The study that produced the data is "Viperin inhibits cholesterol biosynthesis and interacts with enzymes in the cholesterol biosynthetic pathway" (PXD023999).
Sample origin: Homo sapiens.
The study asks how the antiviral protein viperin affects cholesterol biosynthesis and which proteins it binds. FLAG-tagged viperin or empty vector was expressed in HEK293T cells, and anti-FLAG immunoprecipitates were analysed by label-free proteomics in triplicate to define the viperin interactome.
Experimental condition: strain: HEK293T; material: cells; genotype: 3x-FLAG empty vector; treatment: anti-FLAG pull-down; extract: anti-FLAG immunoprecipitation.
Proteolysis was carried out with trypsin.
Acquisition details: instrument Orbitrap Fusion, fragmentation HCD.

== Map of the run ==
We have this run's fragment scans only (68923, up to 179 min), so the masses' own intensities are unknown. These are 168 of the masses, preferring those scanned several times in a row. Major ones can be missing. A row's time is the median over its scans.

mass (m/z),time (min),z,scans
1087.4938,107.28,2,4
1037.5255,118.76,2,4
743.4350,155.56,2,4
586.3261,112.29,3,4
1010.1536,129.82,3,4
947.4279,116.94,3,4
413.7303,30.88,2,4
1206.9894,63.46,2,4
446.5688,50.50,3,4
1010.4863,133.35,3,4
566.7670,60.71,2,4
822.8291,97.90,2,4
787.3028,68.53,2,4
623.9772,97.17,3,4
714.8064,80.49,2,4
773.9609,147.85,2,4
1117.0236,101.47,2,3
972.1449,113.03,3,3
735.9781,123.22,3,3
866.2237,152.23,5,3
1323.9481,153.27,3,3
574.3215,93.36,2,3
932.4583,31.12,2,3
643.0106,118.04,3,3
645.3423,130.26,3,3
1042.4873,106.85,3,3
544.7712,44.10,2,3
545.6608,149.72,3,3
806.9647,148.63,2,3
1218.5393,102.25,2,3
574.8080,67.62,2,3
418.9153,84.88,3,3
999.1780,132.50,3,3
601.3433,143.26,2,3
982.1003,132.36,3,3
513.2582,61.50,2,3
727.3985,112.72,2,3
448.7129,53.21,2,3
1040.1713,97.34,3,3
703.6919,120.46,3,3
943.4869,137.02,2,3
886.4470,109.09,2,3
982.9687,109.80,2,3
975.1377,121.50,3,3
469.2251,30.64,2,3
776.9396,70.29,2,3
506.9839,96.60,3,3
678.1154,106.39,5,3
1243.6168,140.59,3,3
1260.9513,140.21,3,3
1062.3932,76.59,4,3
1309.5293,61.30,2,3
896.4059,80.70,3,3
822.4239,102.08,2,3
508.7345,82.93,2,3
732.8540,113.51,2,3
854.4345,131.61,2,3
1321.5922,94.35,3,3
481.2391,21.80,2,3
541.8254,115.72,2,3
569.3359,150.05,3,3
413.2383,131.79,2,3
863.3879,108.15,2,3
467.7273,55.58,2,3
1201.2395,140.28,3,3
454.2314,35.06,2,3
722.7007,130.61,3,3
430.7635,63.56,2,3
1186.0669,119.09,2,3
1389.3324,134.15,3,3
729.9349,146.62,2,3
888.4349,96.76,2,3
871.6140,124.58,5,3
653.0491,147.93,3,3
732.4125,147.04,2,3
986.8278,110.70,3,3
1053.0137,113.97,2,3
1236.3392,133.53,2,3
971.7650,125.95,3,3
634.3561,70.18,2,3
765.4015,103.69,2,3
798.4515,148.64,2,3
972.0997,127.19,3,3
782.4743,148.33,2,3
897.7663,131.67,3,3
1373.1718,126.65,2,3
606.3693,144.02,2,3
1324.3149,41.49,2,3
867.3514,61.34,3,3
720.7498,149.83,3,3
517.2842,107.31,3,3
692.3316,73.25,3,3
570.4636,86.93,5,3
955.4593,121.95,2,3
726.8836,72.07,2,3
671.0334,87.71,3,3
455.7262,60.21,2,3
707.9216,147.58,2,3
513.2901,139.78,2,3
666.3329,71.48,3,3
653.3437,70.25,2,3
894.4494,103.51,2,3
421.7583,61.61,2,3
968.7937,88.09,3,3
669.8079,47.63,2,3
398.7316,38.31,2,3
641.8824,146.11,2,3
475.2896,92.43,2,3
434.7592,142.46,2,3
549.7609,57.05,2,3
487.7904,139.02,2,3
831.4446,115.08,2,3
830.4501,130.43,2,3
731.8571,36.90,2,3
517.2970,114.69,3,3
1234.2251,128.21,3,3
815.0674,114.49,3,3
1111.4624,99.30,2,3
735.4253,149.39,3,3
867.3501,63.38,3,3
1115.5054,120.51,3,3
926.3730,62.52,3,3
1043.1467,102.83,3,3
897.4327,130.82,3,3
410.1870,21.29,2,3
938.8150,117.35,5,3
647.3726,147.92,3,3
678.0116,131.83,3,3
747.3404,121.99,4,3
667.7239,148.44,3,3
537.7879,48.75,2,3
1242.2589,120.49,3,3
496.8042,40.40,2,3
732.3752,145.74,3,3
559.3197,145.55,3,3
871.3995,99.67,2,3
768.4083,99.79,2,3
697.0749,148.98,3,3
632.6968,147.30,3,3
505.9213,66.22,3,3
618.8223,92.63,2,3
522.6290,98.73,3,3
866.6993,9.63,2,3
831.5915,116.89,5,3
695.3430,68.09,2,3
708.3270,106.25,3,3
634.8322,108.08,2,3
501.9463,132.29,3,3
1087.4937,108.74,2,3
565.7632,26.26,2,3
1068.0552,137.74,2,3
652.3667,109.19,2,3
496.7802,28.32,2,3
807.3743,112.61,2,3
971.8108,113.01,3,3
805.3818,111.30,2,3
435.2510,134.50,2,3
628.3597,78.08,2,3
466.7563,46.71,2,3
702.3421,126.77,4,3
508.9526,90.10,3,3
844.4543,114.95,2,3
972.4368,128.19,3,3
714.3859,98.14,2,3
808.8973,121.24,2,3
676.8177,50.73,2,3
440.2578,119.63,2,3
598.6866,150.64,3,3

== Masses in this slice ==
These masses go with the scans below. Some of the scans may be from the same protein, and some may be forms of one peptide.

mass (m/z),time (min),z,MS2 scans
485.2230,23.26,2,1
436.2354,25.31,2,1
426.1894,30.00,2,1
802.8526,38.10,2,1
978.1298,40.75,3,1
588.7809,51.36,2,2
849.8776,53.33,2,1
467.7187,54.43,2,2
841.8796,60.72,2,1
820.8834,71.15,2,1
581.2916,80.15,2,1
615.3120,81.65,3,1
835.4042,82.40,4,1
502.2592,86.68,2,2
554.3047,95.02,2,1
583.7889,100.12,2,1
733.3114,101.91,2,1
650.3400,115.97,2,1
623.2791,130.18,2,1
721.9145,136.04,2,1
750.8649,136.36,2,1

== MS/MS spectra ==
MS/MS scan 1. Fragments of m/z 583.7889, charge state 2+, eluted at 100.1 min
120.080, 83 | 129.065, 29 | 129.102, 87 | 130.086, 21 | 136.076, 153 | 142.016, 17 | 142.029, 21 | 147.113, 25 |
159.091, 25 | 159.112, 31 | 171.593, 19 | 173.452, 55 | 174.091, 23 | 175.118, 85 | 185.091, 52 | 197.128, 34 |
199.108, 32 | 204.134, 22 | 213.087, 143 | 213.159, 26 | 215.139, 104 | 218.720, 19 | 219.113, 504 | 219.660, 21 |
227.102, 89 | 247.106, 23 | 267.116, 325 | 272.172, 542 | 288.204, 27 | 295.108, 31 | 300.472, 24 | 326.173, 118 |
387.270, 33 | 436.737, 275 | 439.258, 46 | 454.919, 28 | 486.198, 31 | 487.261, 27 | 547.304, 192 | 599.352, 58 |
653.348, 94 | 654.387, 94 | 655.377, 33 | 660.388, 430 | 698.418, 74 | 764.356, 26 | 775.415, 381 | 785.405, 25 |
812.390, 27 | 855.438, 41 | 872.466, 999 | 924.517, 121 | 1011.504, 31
Sequences that fit:
1. YMPDIC(cam)VIR (very high)
Peak assignments:
ion	m/z
y7	872.466
y5	660.388
y6	775.415
a2	267.116
y7(2+)	436.737
y4	547.304
imm. Y	136.076
int(PD)	213.087
int(PDI)	326.173
y1	175.118
int(PD-28)	185.091
y7-17	855.438
y3	387.270
b2	295.108
y2	288.204
int(VI)	213.159

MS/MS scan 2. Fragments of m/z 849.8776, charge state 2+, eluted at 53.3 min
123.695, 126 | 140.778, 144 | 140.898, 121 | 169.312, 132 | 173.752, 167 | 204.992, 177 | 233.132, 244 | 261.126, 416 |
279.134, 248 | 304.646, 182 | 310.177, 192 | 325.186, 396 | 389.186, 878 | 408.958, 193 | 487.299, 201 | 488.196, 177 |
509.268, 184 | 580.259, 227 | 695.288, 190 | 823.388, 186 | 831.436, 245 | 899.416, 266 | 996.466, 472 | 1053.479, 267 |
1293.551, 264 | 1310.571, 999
Sequences that fit:
1. M(ox)LQPC(cam)GPPADKPEEN (high)
Peak assignments:
ion	m/z
y12	1310.571
b3	389.186
y9	996.466
b2	261.126
b3-64	325.186
y10	1053.479
y8	899.416
y12-17	1293.551
a2	233.132
int(PC(cam)GPPA)	580.259
y4	488.196

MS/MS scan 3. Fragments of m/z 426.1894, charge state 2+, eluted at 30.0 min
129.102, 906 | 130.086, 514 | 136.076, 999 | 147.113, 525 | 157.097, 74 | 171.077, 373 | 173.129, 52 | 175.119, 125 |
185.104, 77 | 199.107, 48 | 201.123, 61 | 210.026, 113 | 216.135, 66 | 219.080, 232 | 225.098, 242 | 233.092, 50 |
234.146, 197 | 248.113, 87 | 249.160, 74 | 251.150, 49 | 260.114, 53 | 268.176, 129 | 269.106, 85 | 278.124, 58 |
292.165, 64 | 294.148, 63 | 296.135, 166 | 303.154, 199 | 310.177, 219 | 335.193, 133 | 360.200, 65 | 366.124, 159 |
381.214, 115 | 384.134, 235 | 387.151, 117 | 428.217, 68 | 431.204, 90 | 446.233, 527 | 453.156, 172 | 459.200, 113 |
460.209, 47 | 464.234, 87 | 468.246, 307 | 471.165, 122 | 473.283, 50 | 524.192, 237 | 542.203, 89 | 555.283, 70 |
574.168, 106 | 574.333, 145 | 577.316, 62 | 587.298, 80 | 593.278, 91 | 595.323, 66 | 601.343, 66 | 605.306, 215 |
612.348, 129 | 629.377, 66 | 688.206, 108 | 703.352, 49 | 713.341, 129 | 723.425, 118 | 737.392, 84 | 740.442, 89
Sequences that fit:
1. DMHSAYK (very high)
Peak assignments:
ion	m/z
imm. Y	136.076
y1-18	129.102
y1	147.113
y1-17	130.086
y4	468.246
int(HS)	225.098
b5-18	524.192
b3	384.134
a2	219.080
y2	310.177
y5	605.306
y5(2+)	303.154
b4-18	453.156
int(HSA)	296.135
b3-18	366.124
b4	471.165
y3	381.214
int(HSAY)	459.200
b5	542.203
int(MH)	269.106
y5-18	587.298
y2-18	292.165
y5-18(2+)	294.148
int(HSA-18)	278.124

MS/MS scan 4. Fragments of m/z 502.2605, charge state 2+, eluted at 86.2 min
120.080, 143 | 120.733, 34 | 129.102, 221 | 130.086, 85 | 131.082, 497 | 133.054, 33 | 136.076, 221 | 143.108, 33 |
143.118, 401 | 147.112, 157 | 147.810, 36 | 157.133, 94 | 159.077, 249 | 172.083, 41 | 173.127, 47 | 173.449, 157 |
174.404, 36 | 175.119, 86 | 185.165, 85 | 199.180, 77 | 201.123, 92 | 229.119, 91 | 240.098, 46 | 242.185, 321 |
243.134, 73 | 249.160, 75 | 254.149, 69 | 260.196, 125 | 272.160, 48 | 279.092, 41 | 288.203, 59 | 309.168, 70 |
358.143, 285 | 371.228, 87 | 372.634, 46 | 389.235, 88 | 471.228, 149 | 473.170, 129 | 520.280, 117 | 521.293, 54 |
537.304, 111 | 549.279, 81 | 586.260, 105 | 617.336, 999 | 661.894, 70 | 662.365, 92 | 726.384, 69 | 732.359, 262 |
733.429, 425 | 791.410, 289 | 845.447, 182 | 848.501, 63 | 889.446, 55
Sequences that fit:
1. SALDPMELK (very high)
Peak assignments:
ion	m/z
y5	617.336
a2	131.082
y2-18	242.185
int(PME)	358.143
y6	732.359
b2	159.077
y1-18	129.102
y7	845.447
y1	147.112
int(PMEL)	471.228
int(DPME)	473.170
y2	260.196
y4	520.280
y3	389.235
y3-18	371.228
y1-17	130.086
y5(2+)	309.168
b3-18	254.149
b3	272.160

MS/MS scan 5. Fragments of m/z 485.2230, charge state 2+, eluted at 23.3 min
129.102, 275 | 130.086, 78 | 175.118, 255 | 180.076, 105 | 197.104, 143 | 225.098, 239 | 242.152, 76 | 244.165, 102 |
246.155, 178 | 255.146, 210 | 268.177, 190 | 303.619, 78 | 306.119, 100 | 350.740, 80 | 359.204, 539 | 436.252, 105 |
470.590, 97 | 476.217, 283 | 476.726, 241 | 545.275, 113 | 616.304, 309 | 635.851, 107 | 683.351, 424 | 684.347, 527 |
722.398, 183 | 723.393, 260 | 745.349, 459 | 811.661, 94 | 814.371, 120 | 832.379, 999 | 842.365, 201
Sequences that fit:
1. HSEAADSPR (very high)
Peak assignments:
ion	m/z
y8	832.379
y3	359.204
y7	745.349
y6	616.304
precursor-18(2+)	476.217
y1	175.118
b2	225.098
y2-17	255.146
a2	197.104
y8-18	814.371

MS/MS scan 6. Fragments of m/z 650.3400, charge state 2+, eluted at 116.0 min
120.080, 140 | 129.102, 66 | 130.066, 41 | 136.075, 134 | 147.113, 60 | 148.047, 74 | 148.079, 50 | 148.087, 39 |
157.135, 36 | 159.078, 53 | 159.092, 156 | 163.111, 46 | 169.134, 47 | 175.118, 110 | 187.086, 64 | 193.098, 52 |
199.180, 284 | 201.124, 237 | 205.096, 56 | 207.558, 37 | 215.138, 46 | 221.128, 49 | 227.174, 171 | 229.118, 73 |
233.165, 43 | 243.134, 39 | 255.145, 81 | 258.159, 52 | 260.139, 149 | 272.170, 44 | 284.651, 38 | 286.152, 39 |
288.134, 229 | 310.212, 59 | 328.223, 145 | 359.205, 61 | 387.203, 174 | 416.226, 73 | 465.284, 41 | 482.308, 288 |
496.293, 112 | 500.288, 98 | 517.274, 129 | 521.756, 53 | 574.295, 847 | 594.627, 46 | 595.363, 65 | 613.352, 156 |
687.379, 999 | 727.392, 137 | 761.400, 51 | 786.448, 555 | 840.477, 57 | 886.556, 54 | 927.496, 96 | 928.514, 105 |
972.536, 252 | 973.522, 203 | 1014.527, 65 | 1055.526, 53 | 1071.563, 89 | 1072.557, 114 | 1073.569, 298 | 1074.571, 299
Sequences that fit:
1. DLGSSLNMPPLR (high)
Peak assignments:
ion	m/z
y4	482.308
a2	201.124
y5	613.352
y6	727.392
y10 iso1	1072.557
y1	175.118
y10	1071.563
b2	229.118
y7	840.477
y4-17	465.284

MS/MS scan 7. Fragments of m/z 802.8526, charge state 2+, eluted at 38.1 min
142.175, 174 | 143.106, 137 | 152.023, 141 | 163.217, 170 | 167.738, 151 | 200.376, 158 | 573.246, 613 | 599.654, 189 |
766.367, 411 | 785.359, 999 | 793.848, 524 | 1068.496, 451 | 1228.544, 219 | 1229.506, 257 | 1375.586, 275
Sequences that fit:
1. QTFC(cam)SSQTTSNTSR (high)
Peak assignments:
ion	m/z
precursor-18(2+)	793.848
y10	1068.496
y7	766.367
y12	1375.586
y11	1228.544

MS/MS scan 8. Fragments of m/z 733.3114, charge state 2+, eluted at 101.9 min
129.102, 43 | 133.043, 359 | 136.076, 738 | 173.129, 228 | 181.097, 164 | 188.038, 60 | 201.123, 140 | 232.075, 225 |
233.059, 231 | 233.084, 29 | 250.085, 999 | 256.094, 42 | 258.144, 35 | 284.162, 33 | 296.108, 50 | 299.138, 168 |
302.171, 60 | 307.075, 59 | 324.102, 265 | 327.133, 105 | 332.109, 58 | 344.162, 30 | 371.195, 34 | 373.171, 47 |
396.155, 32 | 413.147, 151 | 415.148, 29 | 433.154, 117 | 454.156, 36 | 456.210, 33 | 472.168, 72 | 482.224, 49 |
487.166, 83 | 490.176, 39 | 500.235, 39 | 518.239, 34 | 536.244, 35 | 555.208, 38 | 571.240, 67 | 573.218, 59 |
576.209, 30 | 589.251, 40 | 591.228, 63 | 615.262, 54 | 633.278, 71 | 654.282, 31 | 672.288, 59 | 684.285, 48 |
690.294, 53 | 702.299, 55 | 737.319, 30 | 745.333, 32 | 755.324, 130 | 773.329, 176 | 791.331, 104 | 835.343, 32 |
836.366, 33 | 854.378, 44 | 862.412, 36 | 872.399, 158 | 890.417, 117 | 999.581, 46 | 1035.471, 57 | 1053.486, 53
Sequences that fit:
1. SLTSEDSAVYYC(cam)A (very high)
Peak assignments:
ion	m/z
y2	250.085
imm. Y	136.076
imm. C(cam)	133.043
int(YC(cam))	324.102
a2	173.129
y2-18	232.075
b8-18	773.329
int(YY-28)	299.138
b9-18	872.399
y3	413.147
b2	201.123
b9	890.417
int(TSED)	433.154
int(YY)	327.133
b8	791.331
int(YYC(cam))	487.166
b6	633.278
b3	302.171
int(SED)	332.109
b10-18	1035.471
b7-18	702.299
b6-18	615.262
b10	1053.486
int(YC(cam)-28)	296.108
int(DSAV)	373.171
b5-18	500.235
a9	862.412
int(SAV)	258.144
b5	518.239
b4-18	371.195
b3-18	284.162
y4	576.209

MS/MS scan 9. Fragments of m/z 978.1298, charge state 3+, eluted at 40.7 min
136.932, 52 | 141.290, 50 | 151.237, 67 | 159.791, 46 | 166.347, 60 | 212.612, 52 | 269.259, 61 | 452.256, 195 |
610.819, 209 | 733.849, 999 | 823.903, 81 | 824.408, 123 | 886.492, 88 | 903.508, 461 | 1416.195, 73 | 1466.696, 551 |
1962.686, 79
Sequences that fit:
1. VLHHM(ox)GGMAGLQSMMRQFQQGAAGNMK (very low)
2. VLHHMGGM(ox)AGLQSMMRQFQQGAAGNMK (very low)
3. VLHHMGGMAGLQSM(ox)MRQFQQGAAGNMK (very low)
4. VLHHMGGMAGLQSMMRQFQQGAAGNM(ox)K (very low)
The doubt is over which residue is modified.
Peak assignments (top candidate):
ion	m/z
b14(2+)	733.849
b14	1466.696

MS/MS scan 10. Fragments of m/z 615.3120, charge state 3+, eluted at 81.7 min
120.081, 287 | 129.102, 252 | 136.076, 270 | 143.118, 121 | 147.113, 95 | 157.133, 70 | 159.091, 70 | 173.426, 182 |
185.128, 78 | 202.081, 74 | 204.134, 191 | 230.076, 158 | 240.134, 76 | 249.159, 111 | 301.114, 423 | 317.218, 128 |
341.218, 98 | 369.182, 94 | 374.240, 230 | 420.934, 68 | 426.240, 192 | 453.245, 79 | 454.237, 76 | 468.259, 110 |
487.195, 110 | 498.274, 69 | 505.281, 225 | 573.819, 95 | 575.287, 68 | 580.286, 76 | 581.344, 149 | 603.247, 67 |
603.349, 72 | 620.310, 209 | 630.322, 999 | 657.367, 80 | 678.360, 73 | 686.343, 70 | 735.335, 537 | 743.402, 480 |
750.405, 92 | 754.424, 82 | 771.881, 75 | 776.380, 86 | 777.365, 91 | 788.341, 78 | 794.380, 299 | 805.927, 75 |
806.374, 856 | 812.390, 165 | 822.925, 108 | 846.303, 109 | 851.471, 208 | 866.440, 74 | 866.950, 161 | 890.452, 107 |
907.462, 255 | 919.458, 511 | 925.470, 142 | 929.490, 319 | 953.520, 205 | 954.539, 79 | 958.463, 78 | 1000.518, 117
Sequences that fit:
1. ESQKPQGGILADDMGLGK (very high)
Peak assignments:
ion	m/z
y8	806.374
y7	735.335
y9	919.458
b8-18	794.380
b9-18	907.462
y1-18	129.102
y4	374.240
y5	505.281
y6	620.310
y2	204.134
b8	812.390
b9	925.470
y3	317.218
int(GGIL)	341.218
y1	147.113
b7-18(2+)	369.182
y15(2+)	750.405
int(PQGGI)	453.245
b9-18(2+)	454.237
y14(2+)	686.343

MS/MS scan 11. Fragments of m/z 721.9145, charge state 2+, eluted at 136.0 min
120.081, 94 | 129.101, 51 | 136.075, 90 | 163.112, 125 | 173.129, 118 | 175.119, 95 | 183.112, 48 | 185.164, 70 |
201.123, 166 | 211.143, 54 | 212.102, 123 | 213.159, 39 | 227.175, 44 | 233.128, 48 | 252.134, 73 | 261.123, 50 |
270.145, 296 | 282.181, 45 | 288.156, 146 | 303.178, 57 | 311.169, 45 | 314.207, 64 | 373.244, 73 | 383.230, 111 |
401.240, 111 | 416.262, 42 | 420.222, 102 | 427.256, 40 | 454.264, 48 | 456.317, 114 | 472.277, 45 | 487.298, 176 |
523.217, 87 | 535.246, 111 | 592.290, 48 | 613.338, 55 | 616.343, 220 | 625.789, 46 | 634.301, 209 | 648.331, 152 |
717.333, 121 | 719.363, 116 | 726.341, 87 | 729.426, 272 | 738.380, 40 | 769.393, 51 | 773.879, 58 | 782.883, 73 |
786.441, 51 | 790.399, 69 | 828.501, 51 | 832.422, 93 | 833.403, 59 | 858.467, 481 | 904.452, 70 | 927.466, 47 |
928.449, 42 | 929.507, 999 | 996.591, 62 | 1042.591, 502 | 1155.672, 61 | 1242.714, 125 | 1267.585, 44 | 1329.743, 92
Sequences that fit:
1. ISSLLAELEAIQR (very high)
Peak assignments:
ion	m/z
y8	929.507
y9	1042.591
y7	858.467
b3-18	270.145
y6	729.426
y5	616.343
y4	487.298
b2	201.123
b3	288.156
y11	1242.714
a2	173.129
b4-18	383.230
b4	401.240
y1	175.119
y12	1329.743
a4	373.244
int(SLL)	314.207
y10	1155.672
y2	303.178
y11-17(2+)	613.338
b2-18	183.112
int(LL)	227.175
y3	416.262
int(LLAE)	427.256

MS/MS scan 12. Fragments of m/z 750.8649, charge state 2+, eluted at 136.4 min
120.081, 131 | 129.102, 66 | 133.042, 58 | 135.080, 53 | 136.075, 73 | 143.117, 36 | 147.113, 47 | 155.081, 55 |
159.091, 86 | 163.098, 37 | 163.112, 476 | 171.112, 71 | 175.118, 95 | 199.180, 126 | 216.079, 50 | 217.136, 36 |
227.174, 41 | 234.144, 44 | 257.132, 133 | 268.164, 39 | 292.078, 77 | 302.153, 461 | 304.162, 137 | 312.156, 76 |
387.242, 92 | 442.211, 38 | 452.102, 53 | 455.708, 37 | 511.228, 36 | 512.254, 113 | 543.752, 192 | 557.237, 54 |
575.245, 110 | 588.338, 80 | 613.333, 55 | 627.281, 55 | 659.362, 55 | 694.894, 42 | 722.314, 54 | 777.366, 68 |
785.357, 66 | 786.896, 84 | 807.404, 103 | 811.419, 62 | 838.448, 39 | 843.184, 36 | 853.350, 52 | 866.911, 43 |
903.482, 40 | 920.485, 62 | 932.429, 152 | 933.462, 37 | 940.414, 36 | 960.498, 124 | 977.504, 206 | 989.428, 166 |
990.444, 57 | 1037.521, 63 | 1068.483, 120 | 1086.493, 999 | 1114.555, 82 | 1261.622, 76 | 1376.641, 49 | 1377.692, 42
Sequences that fit:
1. LGMIPGFGTDFMSK (very high)
Peak assignments:
ion	m/z
y10	1086.493
b3	302.153
y10(2+)	543.752
y9	989.428
y8	932.429
imm. F	120.081
y10-18	1068.483
y4	512.254
int(PGFGTD)	575.245
b2	171.112
y1-18	129.102
y7	785.357
int(PG)	155.081
y5	627.281
y1	147.113
y2	234.144
int(IPG)	268.164
a2	143.117

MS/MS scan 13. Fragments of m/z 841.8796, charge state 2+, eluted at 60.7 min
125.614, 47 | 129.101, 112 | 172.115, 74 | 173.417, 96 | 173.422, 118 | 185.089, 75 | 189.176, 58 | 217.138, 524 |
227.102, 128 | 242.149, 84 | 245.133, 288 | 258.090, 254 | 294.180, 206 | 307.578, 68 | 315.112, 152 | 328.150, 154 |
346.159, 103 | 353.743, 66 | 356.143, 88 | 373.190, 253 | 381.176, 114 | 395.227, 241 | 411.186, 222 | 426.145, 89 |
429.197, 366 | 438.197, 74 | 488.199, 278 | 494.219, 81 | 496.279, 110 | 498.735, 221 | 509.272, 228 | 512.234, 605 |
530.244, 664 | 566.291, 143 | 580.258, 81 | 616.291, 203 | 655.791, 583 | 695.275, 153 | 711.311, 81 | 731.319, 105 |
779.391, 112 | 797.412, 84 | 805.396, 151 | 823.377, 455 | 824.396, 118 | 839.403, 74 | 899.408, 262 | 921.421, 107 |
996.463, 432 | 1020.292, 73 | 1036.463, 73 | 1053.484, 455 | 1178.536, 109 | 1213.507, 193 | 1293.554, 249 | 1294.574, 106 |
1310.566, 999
Compared with scan 2, this peptide measures about 16.00 Da lighter. The peaks in common include that scan's y4, y8, y9, y10 and y12. Moved by the same mass: that scan's b2 to 245.133, b3 to 373.190.
Sequences that fit:
1. MLQPC(cam)GPPADKPEEN (very high)
Peak assignments:
ion	m/z
y12	1310.566
y12(2+)	655.791
a2	217.138
y10	1053.484
y9	996.463
b2	245.133
y4	488.199
y8	899.408
int(PC(cam))	258.090
b3	373.190
int(PPADK)	509.272
y9(2+)	498.735
y5	616.291
y11	1213.507
int(PC(cam)G)	315.112
int(PE)	227.102
int(PPAD)	381.176
b11-17	1178.536
y6	731.319
int(PEE)	356.143
int(LQ)	242.149
int(PC(cam)GPPA)	580.258
y10-17	1036.463

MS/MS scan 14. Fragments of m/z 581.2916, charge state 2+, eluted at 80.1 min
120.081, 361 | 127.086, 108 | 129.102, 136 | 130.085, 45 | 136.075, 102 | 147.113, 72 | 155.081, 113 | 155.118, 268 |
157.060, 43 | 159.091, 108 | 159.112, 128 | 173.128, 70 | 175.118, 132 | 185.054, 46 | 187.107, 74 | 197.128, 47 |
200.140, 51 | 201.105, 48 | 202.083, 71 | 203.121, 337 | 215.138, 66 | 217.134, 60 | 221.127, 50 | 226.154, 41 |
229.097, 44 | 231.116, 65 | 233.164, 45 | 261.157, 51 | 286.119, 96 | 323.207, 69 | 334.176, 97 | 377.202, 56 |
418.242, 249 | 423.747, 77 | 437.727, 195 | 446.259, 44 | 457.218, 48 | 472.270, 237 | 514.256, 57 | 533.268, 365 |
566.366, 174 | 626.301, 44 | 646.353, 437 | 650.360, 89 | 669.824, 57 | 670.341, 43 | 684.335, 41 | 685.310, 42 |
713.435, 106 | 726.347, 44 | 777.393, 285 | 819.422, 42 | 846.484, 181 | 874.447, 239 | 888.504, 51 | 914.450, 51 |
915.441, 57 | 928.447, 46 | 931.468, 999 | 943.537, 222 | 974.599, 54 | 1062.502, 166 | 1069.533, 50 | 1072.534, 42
Sequences that fit:
1. VMGPMLDAATR (very high)
Peak assignments:
ion	m/z
y9	931.468
y6	646.353
y5	533.268
a2	203.121
y7	777.393
y4	418.242
y8	874.447
y8(2+)	437.727
y10	1062.502
y1	175.118
int(GP)	155.081
int(GP-28)	127.086
b2	231.116
y9-17	914.450

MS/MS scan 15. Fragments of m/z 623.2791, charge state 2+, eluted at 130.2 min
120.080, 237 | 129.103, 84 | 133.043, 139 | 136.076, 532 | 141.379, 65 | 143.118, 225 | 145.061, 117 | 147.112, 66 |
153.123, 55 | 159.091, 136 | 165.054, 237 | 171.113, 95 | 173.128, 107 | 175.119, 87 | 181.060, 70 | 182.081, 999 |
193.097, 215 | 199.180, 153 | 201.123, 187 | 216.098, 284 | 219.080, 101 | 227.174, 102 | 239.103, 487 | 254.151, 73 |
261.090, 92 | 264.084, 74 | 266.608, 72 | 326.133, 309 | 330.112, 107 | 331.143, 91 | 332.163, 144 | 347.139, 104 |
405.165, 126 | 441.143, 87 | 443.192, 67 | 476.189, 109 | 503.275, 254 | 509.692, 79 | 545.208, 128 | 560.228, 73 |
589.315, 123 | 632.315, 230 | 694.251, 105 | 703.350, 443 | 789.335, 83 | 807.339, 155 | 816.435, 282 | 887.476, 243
Sequences that fit:
1. SQMESMLISGY (very high)
Peak assignments:
ion	m/z
y1	182.081
imm. Y	136.076
y2	239.103
y3	326.133
b2	216.098
int(IS)	201.123
b7	807.339
int(LI-28)	199.180
int(SML)	332.163
b5-18	545.208
int(SG)	145.061
b4	476.189
b3-17	330.112
int(IS-28)	173.128
b6	694.251
b3	347.139
int(LI)	227.174
int(SM)	219.080
int(ME)	261.090
b7-18	789.335

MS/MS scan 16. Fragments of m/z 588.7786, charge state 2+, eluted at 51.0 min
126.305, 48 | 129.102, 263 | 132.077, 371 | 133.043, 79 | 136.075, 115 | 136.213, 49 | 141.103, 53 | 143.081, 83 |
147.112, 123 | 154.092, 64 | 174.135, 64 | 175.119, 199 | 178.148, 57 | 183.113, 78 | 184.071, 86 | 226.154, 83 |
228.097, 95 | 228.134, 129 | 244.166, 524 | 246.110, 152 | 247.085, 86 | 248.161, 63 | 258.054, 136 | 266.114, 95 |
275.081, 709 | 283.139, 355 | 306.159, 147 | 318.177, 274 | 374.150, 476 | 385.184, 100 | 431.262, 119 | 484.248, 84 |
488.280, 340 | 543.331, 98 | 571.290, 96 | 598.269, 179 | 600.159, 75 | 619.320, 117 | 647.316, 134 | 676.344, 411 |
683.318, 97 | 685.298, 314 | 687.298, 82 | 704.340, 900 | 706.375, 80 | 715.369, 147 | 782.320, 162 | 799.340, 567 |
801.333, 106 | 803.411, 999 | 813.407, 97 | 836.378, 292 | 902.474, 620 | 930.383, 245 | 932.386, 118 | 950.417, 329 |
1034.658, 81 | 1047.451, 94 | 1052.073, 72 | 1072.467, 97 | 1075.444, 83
Sequences that fit:
1. NC(cam)VVGSQGMPK (very high)
Peak assignments:
ion	m/z
y8	803.411
y7	704.340
b2	275.081
y9	902.474
y2	244.166
b3	374.150
y1-18	129.102
b2-17	258.054
y6	647.316
y1	147.112
a2	247.085
y2-18	226.154
imm. C(cam)	133.043

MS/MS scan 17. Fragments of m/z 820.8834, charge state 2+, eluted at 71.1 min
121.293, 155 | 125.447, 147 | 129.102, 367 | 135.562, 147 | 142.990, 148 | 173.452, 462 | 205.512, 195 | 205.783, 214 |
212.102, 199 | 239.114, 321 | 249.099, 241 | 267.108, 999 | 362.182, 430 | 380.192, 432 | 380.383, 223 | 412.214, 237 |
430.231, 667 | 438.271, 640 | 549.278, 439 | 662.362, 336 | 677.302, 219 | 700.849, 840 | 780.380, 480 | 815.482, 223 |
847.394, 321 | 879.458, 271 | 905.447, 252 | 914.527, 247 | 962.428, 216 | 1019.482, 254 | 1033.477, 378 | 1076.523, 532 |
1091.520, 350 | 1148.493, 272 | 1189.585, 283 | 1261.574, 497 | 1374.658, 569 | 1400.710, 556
Sequences that fit:
1. HEILDADGIC(cam)SPGEK (very high)
Peak assignments:
ion	m/z
b2	267.108
y4	430.231
y13	1374.658
y12	1261.574
b3	380.192
b3-18	362.182
y10	1033.477
y1-18	129.102
a2	239.114
y8	847.394
y11	1148.493
b2-18	249.099
y4-18	412.214
y6	677.302
y9	962.428

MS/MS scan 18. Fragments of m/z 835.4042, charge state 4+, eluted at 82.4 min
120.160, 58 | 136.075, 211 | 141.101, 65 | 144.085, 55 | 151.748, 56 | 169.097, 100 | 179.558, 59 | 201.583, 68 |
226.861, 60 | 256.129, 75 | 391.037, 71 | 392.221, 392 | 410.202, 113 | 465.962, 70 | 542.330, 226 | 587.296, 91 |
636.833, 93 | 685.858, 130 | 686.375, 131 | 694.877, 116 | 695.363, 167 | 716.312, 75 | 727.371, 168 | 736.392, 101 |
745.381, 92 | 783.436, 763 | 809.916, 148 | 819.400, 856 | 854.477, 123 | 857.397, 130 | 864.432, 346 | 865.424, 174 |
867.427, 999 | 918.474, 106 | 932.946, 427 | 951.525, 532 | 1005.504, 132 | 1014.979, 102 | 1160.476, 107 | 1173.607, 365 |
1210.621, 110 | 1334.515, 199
Sequences that fit:
1. SRPEAVSHPLNTVTEDMYTN(deam)GSPAPGSPAQVK (low)
Peak assignments:
ion	m/z
b16(2+)	867.427
y8	783.436
y10	951.525
b17(2+)	932.946
y8(2+)	392.221
b8	864.432
y5	542.330
imm. Y	136.075
b7	727.371
b15(2+)	809.916
y7	686.375
b13-18(2+)	685.858
y9	854.477
b13(2+)	694.877
int(PAPGS)	410.202
y13	1210.621
b14-18(2+)	736.392
int(PA)	169.097
b14(2+)	745.381
int(SPA)	256.129
int(PA-28)	141.101

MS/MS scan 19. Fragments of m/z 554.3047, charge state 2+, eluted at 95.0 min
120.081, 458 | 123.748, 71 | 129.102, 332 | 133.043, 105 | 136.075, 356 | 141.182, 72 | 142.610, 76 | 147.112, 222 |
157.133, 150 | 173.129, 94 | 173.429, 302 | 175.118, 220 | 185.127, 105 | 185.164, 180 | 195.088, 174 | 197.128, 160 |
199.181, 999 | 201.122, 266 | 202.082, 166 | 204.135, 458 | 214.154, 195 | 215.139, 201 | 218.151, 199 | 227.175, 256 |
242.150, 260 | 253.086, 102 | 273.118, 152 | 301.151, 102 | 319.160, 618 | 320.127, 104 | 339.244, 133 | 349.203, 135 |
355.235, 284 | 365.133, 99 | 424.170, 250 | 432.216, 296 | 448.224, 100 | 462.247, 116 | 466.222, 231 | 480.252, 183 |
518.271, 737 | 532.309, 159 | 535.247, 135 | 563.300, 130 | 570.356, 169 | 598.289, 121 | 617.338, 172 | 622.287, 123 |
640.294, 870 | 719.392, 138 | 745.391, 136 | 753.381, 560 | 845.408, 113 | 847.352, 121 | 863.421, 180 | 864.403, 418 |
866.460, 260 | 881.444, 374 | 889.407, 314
Sequences that fit:
1. LLQISSFN(deam)GK (very high)
Peak assignments:
ion	m/z
a2	199.181
y6	640.294
y3	319.160
y7	753.381
imm. F	120.081
y2	204.135
y8-17	864.403
y8	881.444
y1-18	129.102
y8-18(2+)	432.216
b3	355.235
int(IS)	201.122
int(LQ)	242.150
b2	227.175
y4	466.222
y1	147.112
int(LQ-28)	214.154
y8-18	863.421
y5-18	535.247
y6-18	622.287
int(FN(deam)G)	320.127
y3-18	301.151
int(IS-28)	173.129

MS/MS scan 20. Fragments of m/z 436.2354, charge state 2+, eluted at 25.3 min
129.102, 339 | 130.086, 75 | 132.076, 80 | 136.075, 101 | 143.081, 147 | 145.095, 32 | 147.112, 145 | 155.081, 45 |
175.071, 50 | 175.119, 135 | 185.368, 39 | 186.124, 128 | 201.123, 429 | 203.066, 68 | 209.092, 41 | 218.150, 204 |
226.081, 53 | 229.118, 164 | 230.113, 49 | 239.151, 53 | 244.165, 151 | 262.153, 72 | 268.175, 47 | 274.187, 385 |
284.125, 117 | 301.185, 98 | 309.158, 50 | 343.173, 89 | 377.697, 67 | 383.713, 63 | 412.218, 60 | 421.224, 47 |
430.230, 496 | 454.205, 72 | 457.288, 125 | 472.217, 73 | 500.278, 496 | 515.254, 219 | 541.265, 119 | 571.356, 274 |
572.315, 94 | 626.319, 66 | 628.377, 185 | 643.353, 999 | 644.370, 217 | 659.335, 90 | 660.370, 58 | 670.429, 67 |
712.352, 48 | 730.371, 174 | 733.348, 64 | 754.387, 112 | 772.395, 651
Sequences that fit:
1. VEADRPGK (very high)
Peak assignments:
ion	m/z
y6	643.353
y7	772.395
a2	201.123
y1-18	129.102
b2	229.118
y1	147.112
y2-18	186.124
y4	457.288
y7-18	754.387
y3	301.185
y5	572.315
int(ADR)	343.173
y1-17	130.086
int(EADR)	472.217
y7-18(2+)	377.697

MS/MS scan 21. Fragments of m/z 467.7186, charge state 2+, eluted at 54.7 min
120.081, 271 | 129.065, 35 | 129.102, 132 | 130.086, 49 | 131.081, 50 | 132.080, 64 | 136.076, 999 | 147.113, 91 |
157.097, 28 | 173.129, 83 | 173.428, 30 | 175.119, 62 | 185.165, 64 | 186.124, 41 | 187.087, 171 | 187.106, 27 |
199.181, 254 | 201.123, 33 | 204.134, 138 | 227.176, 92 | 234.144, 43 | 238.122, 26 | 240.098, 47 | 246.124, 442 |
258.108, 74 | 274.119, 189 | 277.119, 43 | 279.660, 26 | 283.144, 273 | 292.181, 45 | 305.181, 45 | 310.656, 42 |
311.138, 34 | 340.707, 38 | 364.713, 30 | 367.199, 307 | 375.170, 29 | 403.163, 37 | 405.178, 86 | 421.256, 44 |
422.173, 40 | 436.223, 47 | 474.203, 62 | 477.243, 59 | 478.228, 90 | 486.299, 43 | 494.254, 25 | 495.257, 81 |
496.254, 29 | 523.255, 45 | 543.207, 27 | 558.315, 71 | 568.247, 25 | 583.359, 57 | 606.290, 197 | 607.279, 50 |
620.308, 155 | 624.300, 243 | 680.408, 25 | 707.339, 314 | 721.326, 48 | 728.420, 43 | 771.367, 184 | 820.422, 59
Sequences that fit:
1. YFEQYGK (very high)
Peak assignments:
ion	m/z
imm. Y	136.076
y3	367.199
a2	283.144
imm. F	120.081
y5	624.300
y5-18	606.290
y6	771.367
y2	204.134
y1-18	129.102
y1	147.113
y4-17	478.228
int(FEQ)	405.178
y4	495.257
int(EQ)	258.108
y4-18	477.243
y5-17	607.279
y1-17	130.086
int(EQ-18)	240.098
int(FE)	277.119
y2-18	186.124
b3-18	422.173
b2	311.138
y2-17	187.106
b4	568.247

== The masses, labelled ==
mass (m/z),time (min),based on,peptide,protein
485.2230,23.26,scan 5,HSEAADSPR,TTF2
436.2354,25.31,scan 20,VEADRPGK,RBMX (or a close relative)
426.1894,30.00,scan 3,DMHSAYK,SNRNP70
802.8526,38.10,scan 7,QTFC(cam)SSQTTSNTSR,POLR3E
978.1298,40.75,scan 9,VLHHM(ox)GGMAGLQSMMRQFQQGAAGNMK (only a guess),"SRP54, if the peptide is right"
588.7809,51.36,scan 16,NC(cam)VVGSQGMPK,TCP1
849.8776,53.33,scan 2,M(ox)LQPC(cam)GPPADKPEEN,SF3B5
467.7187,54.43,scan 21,YFEQYGK,HNRNPA1 (or a close relative)
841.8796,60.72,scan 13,MLQPC(cam)GPPADKPEEN,SF3B5
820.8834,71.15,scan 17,HEILDADGIC(cam)SPGEK,POLR3B
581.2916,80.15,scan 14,VMGPMLDAATR,POLR3B
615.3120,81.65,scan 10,ESQKPQGGILADDMGLGK,TTF2
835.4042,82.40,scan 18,SRPEAVSHPLNTVTEDMYTN(deam)GSPAPGSPAQVK (only a guess),"MPP1, if the peptide is right"
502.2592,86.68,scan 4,SALDPMELK,TTF2
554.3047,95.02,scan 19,LLQISSFN(deam)GK,USP9X (or a close relative)
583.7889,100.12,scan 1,YMPDIC(cam)VIR,USP9X (or a close relative)
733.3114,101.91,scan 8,SLTSEDSAVYYC(cam)A,-
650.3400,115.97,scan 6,DLGSSLNMPPLR,USP9X
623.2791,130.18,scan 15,SQMESMLISGY,TCP1
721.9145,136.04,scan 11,ISSLLAELEAIQR,TTF2
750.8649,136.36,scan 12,LGMIPGFGTDFMSK,SRP54

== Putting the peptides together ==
- Scans 1, 6 and 19: 3 peptides of Ubiquitin carboxyl-terminal hydrolase 9X (USP9X, Q93008). These scans cover residues 342-351, 1026-1037 and 1232-1240 of its 2554 residues. 2 of the peptides could also come from a close relative.
- Scans 4, 5, 10 and 11: 4 peptides of Transcription termination factor 2 (TTF2, Q9UNY4). These scans cover residues 585-602, 902-910, 935-943 and 993-1005 of its 1162 residues.
- Scans 14 and 17: 2 peptides of DNA-directed RNA polymerase III subunit RPC2 (POLR3B, Q9NW08). These scans cover residues 790-800 and 806-820 of its 1133 residues.
- Scans 15 and 16: 2 peptides of T-complex protein 1 subunit alpha (TCP1, P17987). These scans cover residues 204-214 and 217-227 of its 556 residues.